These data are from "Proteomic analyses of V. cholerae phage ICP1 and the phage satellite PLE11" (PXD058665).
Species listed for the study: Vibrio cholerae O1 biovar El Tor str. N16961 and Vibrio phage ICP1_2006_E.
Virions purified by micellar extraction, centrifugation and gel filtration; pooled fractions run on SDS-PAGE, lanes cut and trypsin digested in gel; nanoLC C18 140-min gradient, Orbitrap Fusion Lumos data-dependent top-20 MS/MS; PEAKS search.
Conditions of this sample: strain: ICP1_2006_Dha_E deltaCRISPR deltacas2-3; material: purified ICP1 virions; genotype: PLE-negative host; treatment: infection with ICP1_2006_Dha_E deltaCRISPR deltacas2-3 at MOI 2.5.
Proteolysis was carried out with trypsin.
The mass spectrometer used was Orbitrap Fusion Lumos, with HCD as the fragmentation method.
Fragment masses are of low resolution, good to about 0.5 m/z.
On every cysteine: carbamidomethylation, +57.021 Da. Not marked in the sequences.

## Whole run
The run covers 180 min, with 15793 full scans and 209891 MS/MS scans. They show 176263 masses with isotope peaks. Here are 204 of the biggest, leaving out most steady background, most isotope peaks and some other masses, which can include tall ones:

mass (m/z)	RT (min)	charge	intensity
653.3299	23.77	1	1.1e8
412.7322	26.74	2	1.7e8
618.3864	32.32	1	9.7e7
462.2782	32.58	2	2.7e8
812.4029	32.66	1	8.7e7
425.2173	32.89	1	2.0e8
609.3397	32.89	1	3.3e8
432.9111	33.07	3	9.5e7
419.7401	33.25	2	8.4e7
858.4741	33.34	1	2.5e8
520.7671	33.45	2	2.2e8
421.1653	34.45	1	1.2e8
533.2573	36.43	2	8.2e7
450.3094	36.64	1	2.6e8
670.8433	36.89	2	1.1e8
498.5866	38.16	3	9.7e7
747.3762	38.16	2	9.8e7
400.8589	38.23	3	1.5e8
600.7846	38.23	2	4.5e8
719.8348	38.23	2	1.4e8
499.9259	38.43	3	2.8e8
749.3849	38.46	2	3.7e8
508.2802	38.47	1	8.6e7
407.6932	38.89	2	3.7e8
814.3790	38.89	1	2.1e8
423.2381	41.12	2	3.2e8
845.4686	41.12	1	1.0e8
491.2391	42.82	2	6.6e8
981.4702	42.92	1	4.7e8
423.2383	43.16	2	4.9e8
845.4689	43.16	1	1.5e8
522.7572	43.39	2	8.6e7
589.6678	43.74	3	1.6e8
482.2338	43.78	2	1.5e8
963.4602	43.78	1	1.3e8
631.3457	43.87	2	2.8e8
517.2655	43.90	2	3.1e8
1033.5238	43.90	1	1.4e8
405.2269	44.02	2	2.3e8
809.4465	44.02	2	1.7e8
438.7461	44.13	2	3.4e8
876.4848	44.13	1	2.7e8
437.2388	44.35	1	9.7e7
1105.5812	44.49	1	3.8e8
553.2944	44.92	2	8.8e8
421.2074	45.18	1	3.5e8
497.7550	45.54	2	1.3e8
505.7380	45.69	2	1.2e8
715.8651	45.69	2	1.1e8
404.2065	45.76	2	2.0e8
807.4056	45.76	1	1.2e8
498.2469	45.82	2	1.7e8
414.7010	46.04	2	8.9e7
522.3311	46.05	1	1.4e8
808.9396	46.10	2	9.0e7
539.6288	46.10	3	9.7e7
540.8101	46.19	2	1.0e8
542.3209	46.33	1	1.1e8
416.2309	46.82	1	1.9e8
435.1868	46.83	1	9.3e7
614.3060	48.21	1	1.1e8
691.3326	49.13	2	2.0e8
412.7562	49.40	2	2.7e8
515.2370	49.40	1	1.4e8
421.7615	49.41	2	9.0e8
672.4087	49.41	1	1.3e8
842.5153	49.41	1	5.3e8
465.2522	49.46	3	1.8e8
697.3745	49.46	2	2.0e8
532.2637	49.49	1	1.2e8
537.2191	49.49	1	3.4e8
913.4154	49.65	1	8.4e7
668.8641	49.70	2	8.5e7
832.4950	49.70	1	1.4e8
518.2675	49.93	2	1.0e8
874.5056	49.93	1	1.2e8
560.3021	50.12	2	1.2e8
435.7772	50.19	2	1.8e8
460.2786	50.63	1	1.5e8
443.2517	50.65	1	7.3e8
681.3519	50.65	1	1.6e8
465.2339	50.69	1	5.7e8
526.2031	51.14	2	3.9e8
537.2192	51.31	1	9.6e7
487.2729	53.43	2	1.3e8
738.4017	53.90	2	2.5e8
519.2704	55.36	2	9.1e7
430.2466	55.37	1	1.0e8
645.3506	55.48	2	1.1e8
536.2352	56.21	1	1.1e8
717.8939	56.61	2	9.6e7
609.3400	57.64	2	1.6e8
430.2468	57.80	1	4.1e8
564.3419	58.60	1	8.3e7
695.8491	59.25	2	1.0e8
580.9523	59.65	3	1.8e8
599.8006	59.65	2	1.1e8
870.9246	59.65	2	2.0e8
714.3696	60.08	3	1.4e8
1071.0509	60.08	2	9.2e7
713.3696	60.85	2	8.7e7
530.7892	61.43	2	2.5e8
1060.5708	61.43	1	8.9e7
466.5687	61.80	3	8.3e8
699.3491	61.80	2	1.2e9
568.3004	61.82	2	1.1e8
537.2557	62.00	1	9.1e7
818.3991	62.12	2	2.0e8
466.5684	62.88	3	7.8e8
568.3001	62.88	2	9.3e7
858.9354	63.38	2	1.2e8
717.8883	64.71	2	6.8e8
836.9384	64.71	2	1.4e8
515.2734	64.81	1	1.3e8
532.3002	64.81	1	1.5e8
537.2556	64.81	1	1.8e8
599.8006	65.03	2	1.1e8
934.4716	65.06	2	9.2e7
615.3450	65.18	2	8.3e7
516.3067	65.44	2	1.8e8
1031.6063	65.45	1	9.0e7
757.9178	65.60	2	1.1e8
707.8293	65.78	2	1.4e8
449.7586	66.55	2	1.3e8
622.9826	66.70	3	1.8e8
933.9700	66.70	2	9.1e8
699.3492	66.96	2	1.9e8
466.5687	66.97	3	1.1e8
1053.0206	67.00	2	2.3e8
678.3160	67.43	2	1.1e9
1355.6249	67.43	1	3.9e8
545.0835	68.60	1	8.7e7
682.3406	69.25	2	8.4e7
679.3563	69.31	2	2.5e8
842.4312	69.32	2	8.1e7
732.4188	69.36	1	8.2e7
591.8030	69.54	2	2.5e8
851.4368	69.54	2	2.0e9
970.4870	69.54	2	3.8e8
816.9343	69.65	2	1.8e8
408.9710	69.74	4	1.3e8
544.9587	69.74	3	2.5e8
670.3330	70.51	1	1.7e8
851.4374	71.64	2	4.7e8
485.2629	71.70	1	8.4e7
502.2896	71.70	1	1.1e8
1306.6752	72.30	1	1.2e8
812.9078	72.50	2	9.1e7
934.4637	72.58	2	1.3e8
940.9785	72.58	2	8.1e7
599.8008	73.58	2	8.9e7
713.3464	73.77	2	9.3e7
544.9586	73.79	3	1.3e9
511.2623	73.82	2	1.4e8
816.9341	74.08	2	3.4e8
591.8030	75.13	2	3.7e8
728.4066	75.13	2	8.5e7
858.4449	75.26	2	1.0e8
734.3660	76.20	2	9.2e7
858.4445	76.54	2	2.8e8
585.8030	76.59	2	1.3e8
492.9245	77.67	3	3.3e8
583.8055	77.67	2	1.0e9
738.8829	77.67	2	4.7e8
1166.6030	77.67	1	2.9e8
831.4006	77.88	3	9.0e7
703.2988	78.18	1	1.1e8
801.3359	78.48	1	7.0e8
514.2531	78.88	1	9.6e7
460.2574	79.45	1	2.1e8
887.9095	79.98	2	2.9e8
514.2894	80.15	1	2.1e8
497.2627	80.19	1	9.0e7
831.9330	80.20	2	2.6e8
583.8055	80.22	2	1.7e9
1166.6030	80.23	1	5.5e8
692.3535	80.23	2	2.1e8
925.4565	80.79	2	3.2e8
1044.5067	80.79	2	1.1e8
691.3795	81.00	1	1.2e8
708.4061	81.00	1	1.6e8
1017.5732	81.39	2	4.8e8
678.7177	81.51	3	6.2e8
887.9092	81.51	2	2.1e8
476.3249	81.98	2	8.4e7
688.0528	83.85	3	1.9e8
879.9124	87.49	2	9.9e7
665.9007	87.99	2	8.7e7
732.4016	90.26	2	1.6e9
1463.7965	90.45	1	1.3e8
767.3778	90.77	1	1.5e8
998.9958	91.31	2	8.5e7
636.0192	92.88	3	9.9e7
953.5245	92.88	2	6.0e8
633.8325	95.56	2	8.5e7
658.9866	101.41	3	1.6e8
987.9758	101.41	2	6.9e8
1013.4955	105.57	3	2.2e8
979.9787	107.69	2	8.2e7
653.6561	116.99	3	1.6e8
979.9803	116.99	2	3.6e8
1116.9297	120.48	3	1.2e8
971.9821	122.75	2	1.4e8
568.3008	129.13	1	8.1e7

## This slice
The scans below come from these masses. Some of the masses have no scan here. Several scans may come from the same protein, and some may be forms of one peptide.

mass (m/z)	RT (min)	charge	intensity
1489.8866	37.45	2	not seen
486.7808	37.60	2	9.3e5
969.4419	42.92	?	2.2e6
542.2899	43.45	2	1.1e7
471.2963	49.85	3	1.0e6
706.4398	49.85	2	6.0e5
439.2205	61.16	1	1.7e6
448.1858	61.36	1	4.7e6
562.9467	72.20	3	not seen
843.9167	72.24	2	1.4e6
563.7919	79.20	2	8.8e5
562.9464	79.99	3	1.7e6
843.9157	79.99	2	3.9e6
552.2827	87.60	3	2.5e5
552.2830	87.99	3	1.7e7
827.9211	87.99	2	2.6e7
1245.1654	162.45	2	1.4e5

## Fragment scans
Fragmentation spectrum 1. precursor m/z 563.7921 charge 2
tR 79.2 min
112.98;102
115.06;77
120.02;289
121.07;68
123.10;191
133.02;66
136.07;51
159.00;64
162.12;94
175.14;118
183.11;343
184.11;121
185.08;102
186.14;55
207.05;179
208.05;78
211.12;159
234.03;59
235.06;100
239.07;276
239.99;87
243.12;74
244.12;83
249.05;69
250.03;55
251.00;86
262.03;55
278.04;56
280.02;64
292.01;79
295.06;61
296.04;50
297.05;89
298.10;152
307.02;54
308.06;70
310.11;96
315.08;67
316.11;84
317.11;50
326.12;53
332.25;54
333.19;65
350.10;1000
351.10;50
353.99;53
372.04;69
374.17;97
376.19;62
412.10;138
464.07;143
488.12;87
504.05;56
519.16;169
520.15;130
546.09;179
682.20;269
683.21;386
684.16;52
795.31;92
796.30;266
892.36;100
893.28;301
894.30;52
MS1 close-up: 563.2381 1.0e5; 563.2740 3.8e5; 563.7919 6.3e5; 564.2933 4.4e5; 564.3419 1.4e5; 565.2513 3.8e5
Leading candidate: FSPLYWSAR
Confidence: firm
Source protein: Uncharacterized protein ORF125 (ORF125, F1D1E8, Vibrio phage ICP1)
Labelled peaks:
136.07	imm(Y)
159.00	imm(W)
175.14	y1
207.05	a2
235.06	b2
316.11	y3-NH3
333.19	y3
519.16	y4
682.20	y5
795.31	y6
892.36	y7

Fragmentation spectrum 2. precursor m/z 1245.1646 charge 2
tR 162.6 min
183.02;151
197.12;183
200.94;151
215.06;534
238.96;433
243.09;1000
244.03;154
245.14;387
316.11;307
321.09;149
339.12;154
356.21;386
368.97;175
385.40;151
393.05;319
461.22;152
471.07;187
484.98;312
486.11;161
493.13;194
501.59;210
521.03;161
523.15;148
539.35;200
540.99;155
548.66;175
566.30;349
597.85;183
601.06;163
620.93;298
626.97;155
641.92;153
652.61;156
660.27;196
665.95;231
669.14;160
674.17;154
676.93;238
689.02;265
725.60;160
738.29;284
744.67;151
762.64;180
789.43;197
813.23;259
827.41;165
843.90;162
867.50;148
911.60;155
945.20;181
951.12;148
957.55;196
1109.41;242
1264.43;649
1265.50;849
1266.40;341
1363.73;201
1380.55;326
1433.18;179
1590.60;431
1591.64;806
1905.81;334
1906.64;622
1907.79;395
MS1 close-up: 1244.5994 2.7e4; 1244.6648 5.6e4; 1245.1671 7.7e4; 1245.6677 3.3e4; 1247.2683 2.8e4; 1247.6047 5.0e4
Leading candidate: not identified

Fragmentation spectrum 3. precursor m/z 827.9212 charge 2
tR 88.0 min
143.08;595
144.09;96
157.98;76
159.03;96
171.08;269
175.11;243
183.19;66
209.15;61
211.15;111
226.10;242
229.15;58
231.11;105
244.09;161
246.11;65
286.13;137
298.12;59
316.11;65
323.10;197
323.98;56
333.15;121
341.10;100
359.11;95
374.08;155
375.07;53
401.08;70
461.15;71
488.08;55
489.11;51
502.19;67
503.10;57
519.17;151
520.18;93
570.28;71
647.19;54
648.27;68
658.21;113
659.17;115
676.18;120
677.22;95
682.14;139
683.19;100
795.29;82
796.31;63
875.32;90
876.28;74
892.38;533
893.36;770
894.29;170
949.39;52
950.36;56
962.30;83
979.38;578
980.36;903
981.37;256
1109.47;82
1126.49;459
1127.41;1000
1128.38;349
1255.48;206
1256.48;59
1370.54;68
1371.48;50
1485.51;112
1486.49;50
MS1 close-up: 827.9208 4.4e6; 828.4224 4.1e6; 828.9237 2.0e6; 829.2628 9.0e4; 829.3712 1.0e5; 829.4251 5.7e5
Relative to scan 1, this peptide measures about 528.26 Da heavier. Shared peaks include scan 1's y1, y3, y4, y5, y6 and y7.
Leading candidate: GIDDKFSPLYWSAR
Confidence: firm
Source protein: Uncharacterized protein ORF125 (ORF125, F1D1E8, Vibrio phage ICP1)
Labelled peaks:
143.08	a2
157.98	y1-NH3
159.03	imm(W)
171.08	b2
175.11	y1
229.15	y2-NH3
246.11	y2
286.13	b3
316.11	y3-NH3
333.15	y3
401.08	b4
502.19	y4-NH3
519.17	y4
648.27	a6
658.21	b6-H2O
659.17	b6-NH3
676.18	b6
682.14	y5
795.29	y6
875.32	y7-NH3
892.38	y7
979.38	y8
1109.47	y9-NH3
1126.49	y9

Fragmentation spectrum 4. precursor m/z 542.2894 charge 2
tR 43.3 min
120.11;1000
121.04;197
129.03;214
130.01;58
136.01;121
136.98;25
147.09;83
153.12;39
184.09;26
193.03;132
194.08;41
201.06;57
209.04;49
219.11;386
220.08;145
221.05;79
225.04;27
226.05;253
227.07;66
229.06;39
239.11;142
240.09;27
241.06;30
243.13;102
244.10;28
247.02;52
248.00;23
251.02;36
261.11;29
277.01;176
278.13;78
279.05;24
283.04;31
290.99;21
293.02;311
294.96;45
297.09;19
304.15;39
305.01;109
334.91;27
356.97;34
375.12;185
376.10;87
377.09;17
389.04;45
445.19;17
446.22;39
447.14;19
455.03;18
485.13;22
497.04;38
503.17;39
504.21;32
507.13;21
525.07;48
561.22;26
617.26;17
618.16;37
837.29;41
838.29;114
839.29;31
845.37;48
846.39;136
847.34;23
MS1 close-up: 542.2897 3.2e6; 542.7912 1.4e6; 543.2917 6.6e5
Leading candidate: FVGYNKPMK
Confidence: firm
Source protein: Uncharacterized protein ORF125 (ORF125, F1D1E8, Vibrio phage ICP1)
Labelled peaks:
129.03	y1-H2O
136.01	imm(Y)
147.09	y1
219.11	a2
229.06	b2-H2O
247.02	b2
261.11	y2-NH3
304.15	b3
375.12	y3
503.17	y4
837.29	y7

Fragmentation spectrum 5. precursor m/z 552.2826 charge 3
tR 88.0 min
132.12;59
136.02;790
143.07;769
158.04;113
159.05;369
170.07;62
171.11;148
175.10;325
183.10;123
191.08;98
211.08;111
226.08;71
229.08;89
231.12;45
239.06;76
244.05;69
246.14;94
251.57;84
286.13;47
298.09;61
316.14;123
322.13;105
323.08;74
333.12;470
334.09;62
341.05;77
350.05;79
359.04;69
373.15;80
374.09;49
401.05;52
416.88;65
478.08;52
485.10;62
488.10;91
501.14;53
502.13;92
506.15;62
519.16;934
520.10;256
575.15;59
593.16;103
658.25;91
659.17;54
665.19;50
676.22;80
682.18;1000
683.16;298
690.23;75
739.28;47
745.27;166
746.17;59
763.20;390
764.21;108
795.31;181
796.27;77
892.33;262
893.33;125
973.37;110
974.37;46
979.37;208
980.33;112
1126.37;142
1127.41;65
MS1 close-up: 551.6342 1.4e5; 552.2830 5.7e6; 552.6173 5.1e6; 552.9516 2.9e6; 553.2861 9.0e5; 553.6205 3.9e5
Same neutral mass as scan 3, at another charge and at about the same time. The peaks in common include scan 3's y2, y3, y4, y5, y6, y7, y8 and y9.
Leading candidate: GIDDKFSPLYWSAR
Confidence: firm
Source protein: Uncharacterized protein ORF125 (ORF125, F1D1E8, Vibrio phage ICP1)
Labelled peaks:
136.02	imm(Y)
143.07	a2
158.04	y1-NH3 or y3-H2O 2+
159.05	imm(W)
171.11	b2
175.10	y1
229.08	y2-NH3
246.14	y2
286.13	b3
316.14	y3-NH3
333.12	y3
401.05	b4
502.13	y4-NH3
519.16	y4
520.10	y4 M+1
658.25	b6-H2O
665.19	y5-NH3
676.22	b6
682.18	y5
683.16	y5 M+1
745.27	b7-H2O
763.20	b7
764.21	b7 M+1
795.31	y6
796.27	y6 M+1
892.33	y7
893.33	y7 M+1
973.37	b9
974.37	b9 M+1
979.37	y8
980.33	y8 M+1
1126.37	y9
1127.41	y9 M+1

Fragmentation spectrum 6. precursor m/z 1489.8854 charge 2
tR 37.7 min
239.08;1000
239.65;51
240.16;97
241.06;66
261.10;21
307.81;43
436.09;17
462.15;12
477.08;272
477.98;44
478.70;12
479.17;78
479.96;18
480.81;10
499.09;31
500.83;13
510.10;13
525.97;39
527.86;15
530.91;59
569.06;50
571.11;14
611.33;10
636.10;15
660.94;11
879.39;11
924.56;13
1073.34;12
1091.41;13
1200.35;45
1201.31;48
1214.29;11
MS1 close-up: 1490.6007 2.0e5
Leading candidate: not identified

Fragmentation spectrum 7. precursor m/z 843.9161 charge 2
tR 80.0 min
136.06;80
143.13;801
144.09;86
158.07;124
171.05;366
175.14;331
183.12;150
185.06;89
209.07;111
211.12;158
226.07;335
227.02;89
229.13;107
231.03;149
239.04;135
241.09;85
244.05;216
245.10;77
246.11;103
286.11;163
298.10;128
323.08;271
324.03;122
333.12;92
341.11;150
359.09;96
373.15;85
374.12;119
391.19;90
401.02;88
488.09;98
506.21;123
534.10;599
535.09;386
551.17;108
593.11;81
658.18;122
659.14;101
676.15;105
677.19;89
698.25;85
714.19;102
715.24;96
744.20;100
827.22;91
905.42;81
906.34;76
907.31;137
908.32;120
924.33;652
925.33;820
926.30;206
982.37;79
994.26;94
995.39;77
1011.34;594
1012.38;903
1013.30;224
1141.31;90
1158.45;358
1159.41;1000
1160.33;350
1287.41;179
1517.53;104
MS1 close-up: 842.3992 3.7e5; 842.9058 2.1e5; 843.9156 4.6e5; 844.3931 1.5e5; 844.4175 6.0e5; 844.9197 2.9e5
Against scan 3, the neutral mass is about 31.99 Da heavier. The peaks in common include that scan's b2, b3, b4, b6, y1, y2 and y3. Moved by the same mass: that scan's y4 to 551.17, y5 to 714.19, y6 to 827.22, y7 to 924.33, y8 to 1011.34.
Leading candidate: GIDDKFSPLYW[Dioxidation]SAR
Confidence: good
Source protein: Uncharacterized protein ORF125 (ORF125, F1D1E8, Vibrio phage ICP1)
Labelled peaks:
136.06	imm(Y)
143.13	a2
158.07	y1-NH3
171.05	b2
175.14	y1
229.13	y2-NH3
246.11	y2
286.11	b3
333.12	y3
373.15	a4
401.02	b4
506.21	y8 2+
551.17	y4
658.18	b6-H2O
676.15	b6
714.19	y5
827.22	y6
907.31	y7-NH3
924.33	y7
1011.34	y8
1158.45	y9

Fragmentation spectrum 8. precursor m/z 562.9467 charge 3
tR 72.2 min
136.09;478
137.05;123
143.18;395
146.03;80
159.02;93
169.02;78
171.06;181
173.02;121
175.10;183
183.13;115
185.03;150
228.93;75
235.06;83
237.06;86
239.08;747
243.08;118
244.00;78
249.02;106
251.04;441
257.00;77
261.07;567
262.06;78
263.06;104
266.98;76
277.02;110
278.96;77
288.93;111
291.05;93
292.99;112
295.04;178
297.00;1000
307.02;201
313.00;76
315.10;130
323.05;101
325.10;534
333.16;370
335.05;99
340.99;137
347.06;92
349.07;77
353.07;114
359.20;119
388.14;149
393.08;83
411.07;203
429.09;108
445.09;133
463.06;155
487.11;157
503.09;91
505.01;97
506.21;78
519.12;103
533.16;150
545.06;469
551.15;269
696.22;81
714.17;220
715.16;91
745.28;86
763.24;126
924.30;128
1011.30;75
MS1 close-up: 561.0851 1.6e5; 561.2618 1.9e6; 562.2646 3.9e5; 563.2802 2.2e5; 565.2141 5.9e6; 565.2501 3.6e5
The same neutral mass as scan 7, at another charge, but 8 min earlier. The peaks in common include scan 7's b2, y1, y3, y4, y5, y7 and y8.
Leading candidate: GIDDKFSPLYW[Dioxidation]SAR
Confidence: good
Source protein: Uncharacterized protein ORF125 (ORF125, F1D1E8, Vibrio phage ICP1)
Labelled peaks:
136.09	imm(Y)
143.18	a2
171.06	b2
175.10	y1
315.10	y3-H2O
333.16	y3
487.11	b9 2+
533.16	y4-H2O
551.15	y4
696.22	y5-H2O
714.17	y5
715.16	y5 M+1
745.28	b7-H2O
763.24	b7
924.30	y7
1011.30	y8

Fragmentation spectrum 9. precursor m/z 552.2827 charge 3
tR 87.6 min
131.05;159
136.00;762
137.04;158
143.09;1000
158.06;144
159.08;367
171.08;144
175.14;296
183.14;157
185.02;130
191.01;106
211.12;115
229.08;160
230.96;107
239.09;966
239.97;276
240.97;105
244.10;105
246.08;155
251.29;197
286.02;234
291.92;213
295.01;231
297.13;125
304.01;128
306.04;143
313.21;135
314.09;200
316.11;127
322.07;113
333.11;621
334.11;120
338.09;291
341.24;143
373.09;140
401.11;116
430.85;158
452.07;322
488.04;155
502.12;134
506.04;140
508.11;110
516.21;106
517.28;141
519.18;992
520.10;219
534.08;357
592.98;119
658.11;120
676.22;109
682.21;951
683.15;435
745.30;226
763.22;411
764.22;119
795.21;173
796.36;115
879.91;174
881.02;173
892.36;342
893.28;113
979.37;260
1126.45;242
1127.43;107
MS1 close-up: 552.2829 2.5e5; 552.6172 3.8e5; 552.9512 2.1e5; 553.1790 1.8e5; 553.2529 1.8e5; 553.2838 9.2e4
Same precursor as scan 5 and at about the same time. Shared peaks include that scan's y2, y3, y4, y5, y6, y7, y8 and y9.
Leading candidate: GIDDKFSPLYWSAR
Confidence: firm
Source protein: Uncharacterized protein ORF125 (ORF125, F1D1E8, Vibrio phage ICP1)
Labelled peaks:
136.00	imm(Y)
143.09	a2
159.08	imm(W)
171.08	b2
175.14	y1
246.08	y2
286.02	b3
333.11	y3
373.09	a4 or b7-H2O 2+
401.11	b4
430.85	b8 2+
502.12	y4-NH3
519.18	y4
520.10	y4 M+1
676.22	b6
682.21	y5
683.15	y5 M+1
763.22	b7
764.22	b7 M+1
795.21	y6
796.36	y6 M+1
892.36	y7
893.28	y7 M+1
979.37	y8
1126.45	y9
1127.43	y9 M+1

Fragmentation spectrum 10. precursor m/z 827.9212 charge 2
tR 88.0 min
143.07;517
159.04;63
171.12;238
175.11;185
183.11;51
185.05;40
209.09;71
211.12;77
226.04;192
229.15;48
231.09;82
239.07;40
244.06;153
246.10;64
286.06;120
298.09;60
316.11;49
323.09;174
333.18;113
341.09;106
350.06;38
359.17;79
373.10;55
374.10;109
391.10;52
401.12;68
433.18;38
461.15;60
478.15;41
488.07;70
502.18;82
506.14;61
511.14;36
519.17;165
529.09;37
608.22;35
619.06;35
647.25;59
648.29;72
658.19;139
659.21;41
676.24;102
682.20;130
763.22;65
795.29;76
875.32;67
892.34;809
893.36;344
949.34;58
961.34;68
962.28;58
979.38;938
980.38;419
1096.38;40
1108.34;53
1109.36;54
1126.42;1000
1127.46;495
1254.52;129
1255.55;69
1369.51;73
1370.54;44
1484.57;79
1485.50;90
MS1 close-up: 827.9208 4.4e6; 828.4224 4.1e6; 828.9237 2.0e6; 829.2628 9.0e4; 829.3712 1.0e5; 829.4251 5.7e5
Same precursor as scan 3 and at about the same time. Recurring here: scan 3's y2, y3, y4, y5, y6, y7, y8 and y9.
Leading candidate: GIDDKFSPLYWSAR
Confidence: firm
Source protein: Uncharacterized protein ORF125 (ORF125, F1D1E8, Vibrio phage ICP1)
Labelled peaks:
143.07	a2
159.04	imm(W)
171.12	b2
175.11	y1
246.10	y2
286.06	b3
316.11	y3-NH3
333.18	y3
373.10	a4
401.12	b4
502.18	y4-NH3
511.14	b5-H2O
519.17	y4
529.09	b5
648.29	a6
658.19	b6-H2O
676.24	b6
682.20	y5
763.22	b7
795.29	y6
875.32	y7-NH3
892.34	y7
893.36	y7 M+1
961.34	y8-H2O
979.38	y8
980.38	y8 M+1
1109.36	y9-NH3
1126.42	y9
1127.46	y9 M+1
1254.52	y10
1255.55	y10 M+1
1369.51	y11
1370.54	y11 M+1
1484.57	y12
1485.50	y12 M+1

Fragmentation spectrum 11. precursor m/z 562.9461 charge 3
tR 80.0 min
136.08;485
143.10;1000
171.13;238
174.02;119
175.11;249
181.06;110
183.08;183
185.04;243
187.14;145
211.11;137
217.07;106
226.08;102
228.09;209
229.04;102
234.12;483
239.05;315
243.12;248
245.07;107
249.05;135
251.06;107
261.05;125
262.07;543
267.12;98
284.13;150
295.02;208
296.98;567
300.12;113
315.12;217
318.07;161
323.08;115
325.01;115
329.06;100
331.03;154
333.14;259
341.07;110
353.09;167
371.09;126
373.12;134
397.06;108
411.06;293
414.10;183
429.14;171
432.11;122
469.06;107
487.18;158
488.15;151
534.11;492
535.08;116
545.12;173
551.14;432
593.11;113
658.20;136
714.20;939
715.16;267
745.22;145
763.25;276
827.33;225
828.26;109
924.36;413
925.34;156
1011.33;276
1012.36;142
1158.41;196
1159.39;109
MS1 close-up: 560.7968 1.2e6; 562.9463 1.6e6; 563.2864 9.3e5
The same neutral mass as scan 7, at another charge and at about the same time. Shared peaks include that scan's y1, y3, y4, y5, y6, y7, y8 and y9.
Leading candidate: GIDDKFSPLYW[Dioxidation]SAR
Confidence: good
Source protein: Uncharacterized protein ORF125 (ORF125, F1D1E8, Vibrio phage ICP1)
Labelled peaks:
136.08	imm(Y)
143.10	a2
171.13	b2
175.11	y1
228.09	y2-H2O
315.12	y3-H2O
333.14	y3
373.12	a4 or b7-H2O 2+
414.10	y6 2+
487.18	b9 2+
534.11	y4-NH3
535.08	y4-NH3 M+1
551.14	y4
658.20	b6-H2O
714.20	y5
715.16	y5 M+1
745.22	b7-H2O
763.25	b7
827.33	y6
828.26	y6 M+1
924.36	y7
925.34	y7 M+1
1011.33	y8
1012.36	y8 M+1
1158.41	y9
1159.39	y9 M+1

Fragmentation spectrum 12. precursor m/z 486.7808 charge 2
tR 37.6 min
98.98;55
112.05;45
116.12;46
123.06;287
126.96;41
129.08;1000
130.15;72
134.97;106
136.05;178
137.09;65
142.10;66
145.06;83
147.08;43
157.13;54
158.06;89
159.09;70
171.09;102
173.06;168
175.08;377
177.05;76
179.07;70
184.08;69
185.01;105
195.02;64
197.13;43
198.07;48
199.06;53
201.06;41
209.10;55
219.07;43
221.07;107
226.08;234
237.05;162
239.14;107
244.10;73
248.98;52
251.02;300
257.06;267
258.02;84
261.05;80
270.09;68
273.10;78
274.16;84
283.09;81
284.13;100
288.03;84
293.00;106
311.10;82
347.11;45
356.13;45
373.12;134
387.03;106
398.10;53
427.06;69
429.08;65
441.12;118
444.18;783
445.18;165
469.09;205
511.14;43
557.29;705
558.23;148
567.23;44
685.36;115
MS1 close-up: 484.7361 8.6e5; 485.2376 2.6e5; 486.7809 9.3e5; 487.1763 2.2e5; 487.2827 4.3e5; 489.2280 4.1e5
Leading candidate: DGDKIAVVR
Confidence: firm
Source protein: Uncharacterized protein ORF125 (ORF125, F1D1E8, Vibrio phage ICP1)
Labelled peaks:
145.06	a2
173.06	b2
175.08	y1
257.06	y2-NH3
274.16	y2
288.03	b3
356.13	y3-NH3
373.12	y3
398.10	b4-H2O
444.18	y4
445.18	y4 M+1
511.14	b5-H2O
557.29	y5
558.23	y5 M+1
685.36	y6

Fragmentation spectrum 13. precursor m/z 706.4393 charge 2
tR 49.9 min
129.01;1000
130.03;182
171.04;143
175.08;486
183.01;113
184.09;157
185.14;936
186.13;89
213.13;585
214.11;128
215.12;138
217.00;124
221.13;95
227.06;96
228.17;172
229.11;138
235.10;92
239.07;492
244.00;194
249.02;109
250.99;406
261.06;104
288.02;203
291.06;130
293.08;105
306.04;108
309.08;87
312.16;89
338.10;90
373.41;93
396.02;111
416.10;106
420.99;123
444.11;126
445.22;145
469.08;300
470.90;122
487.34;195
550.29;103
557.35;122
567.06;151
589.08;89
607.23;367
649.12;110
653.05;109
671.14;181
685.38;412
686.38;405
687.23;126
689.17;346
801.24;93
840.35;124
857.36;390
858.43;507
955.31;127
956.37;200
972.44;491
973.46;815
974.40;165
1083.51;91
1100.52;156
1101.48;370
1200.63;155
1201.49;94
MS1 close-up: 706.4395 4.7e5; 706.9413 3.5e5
Relative to scan 12, the neutral mass is about 439.32 Da heavier. The peaks in common include scan 12's y1, y4, y5 and y6.
Leading candidate: VLVKDGDKIAVVR
Confidence: firm
Source protein: Uncharacterized protein ORF125 (ORF125, F1D1E8, Vibrio phage ICP1)
Labelled peaks:
175.08	y1
185.14	a2
213.13	b2
312.16	b3
444.11	y4
557.35	y5
685.38	y6
857.36	y8
972.44	y9
1083.51	y10-NH3
1100.52	y10

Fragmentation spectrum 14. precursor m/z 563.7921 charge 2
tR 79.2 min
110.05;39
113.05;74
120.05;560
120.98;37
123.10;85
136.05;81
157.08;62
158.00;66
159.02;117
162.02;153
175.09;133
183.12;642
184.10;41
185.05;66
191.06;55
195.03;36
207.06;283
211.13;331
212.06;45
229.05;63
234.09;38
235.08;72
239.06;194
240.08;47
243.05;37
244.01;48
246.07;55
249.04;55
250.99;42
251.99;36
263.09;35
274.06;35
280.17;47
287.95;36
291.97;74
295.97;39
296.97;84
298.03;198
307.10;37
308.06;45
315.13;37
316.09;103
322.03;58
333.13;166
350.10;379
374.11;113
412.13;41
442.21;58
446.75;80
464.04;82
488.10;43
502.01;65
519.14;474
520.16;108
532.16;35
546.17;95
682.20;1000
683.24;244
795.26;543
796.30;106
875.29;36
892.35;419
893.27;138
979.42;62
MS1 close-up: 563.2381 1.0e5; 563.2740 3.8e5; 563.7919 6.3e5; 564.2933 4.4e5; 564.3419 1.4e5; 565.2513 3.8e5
Same precursor as scan 1 and at about the same time. The peaks in common include that scan's b2, y1, y3, y4, y5, y6 and y7.
Leading candidate: FSPLYWSAR
Confidence: firm
Source protein: Uncharacterized protein ORF125 (ORF125, F1D1E8, Vibrio phage ICP1)
Labelled peaks:
136.05	imm(Y)
157.08	y1-H2O
158.00	y1-NH3
159.02	imm(W)
175.09	y1
207.06	a2
229.05	y2-NH3
235.08	b2
246.07	y2
316.09	y3-NH3
333.13	y3
446.75	y7 2+
519.14	y4
520.16	y4 M+1
682.20	y5
683.24	y5 M+1
795.26	y6
796.30	y6 M+1
875.29	y7-NH3
892.35	y7
893.27	y7 M+1
979.42	y8

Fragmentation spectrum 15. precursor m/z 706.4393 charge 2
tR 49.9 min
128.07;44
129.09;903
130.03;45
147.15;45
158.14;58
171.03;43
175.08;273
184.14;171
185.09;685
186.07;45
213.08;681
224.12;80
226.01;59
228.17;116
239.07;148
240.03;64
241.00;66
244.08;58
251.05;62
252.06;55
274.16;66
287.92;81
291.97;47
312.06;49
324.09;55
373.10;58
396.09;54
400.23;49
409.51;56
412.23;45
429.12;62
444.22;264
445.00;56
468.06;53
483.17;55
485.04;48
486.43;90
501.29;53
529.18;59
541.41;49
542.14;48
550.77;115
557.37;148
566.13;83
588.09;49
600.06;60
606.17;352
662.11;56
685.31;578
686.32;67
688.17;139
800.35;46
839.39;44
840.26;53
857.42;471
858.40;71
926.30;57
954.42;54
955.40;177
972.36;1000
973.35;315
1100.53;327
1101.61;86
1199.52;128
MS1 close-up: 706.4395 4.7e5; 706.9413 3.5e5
Same precursor as scan 13 and at about the same time. The peaks in common include scan 13's b3, y1, y4, y5, y6, y8, y9 and y10.
Leading candidate: VLVKDGDKIAVVR
Confidence: firm
Source protein: Uncharacterized protein ORF125 (ORF125, F1D1E8, Vibrio phage ICP1)
Labelled peaks:
158.14	y1-NH3
175.08	y1
185.09	a2
213.08	b2
274.16	y2
312.06	b3
373.10	y3
412.23	a4
444.22	y4
550.77	y10 2+
557.37	y5
685.31	y6
686.32	y6 M+1
800.35	y7
839.39	y8-H2O
857.42	y8
858.40	y8 M+1
954.42	y9-H2O
955.40	y9-NH3
972.36	y9
973.35	y9 M+1
1100.53	y10
1101.61	y10 M+1
1199.52	y11

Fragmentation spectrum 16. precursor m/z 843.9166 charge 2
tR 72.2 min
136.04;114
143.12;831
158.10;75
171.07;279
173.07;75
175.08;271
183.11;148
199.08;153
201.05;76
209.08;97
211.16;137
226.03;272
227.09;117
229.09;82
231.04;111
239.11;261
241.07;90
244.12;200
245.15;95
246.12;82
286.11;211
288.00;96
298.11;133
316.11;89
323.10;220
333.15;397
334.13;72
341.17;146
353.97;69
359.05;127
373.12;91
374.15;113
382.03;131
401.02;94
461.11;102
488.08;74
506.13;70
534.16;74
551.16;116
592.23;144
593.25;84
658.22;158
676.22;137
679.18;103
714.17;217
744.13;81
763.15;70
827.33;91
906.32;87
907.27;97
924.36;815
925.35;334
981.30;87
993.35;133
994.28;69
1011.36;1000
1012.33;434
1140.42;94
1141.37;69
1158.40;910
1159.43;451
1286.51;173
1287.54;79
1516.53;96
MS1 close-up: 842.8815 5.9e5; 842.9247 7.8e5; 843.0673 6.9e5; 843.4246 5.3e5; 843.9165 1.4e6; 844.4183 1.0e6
Same neutral mass as scan 8, in a different charge state and at about the same time. The peaks in common include that scan's b2, b7, y1, y3, y4, y5, y7 and y8.
Leading candidate: GIDDKFSPLYW[Dioxidation]SAR
Confidence: good
Source protein: Uncharacterized protein ORF125 (ORF125, F1D1E8, Vibrio phage ICP1)
Labelled peaks:
136.04	imm(Y)
143.12	a2
158.10	y1-NH3
171.07	b2
175.08	y1
229.09	y2-NH3
286.11	b3
316.11	y3-NH3
333.15	y3
373.12	a4
401.02	b4
506.13	y8 2+
534.16	y4-NH3
551.16	y4
658.22	b6-H2O
676.22	b6
714.17	y5
763.15	b7
827.33	y6
906.32	y7-H2O
907.27	y7-NH3
924.36	y7
925.35	y7 M+1
993.35	y8-H2O
1011.36	y8
1012.33	y8 M+1
1140.42	y9-H2O
1158.40	y9
1159.43	y9 M+1
1286.51	y10
1287.54	y10 M+1
1516.53	y12

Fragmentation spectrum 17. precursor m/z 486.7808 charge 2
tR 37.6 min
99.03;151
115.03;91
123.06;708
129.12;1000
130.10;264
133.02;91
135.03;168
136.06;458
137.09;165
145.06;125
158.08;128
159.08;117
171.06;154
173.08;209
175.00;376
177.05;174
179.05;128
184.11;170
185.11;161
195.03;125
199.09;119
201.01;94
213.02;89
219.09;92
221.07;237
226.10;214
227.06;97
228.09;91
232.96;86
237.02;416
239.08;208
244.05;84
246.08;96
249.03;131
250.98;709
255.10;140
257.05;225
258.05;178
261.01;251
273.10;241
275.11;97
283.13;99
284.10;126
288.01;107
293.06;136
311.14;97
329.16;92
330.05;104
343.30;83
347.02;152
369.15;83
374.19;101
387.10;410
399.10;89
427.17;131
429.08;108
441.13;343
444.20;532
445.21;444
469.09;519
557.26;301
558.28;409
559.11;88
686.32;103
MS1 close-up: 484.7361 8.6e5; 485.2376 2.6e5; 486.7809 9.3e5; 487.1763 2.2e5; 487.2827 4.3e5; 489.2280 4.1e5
The same precursor as scan 12 and at about the same time. The peaks in common include that scan's b2, b3, y1, y4 and y5.
Leading candidate: DGDKIAVVR
Confidence: good
Source protein: Uncharacterized protein ORF125 (ORF125, F1D1E8, Vibrio phage ICP1)
Labelled peaks:
145.06	a2
173.08	b2
175.00	y1
288.01	b3
399.10	b4-NH3
444.20	y4
557.26	y5

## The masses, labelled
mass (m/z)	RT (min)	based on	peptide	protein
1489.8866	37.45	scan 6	unlabelled	-
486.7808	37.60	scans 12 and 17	DGDKIAVVR	ORF125
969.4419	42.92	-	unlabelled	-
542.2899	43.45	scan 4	FVGYNKPMK	ORF125
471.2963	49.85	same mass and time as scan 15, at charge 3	VLVKDGDKIAVVR	ORF125
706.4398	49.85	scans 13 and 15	VLVKDGDKIAVVR	ORF125
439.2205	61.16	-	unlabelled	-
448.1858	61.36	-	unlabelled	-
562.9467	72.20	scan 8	GIDDKFSPLYW[Dioxidation]SAR	ORF125
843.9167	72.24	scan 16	GIDDKFSPLYW[Dioxidation]SAR	ORF125
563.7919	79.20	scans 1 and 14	FSPLYWSAR	ORF125
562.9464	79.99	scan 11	GIDDKFSPLYW[Dioxidation]SAR	ORF125
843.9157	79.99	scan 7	GIDDKFSPLYW[Dioxidation]SAR	ORF125
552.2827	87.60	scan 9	GIDDKFSPLYWSAR	ORF125
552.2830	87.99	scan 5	GIDDKFSPLYWSAR	ORF125
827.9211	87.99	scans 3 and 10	GIDDKFSPLYWSAR	ORF125
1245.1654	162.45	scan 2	unlabelled	-

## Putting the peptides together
- Scans 1, 3, 4, 5, 7, 8, 9, 10, 11, 12, 13, 14, 15, 16 and 17: 5 peptides of Uncharacterized protein ORF125 (ORF125, F1D1E8, Vibrio phage ICP1). These scans cover residues 189-197, 206-218 and 245-258 of its 278 residues.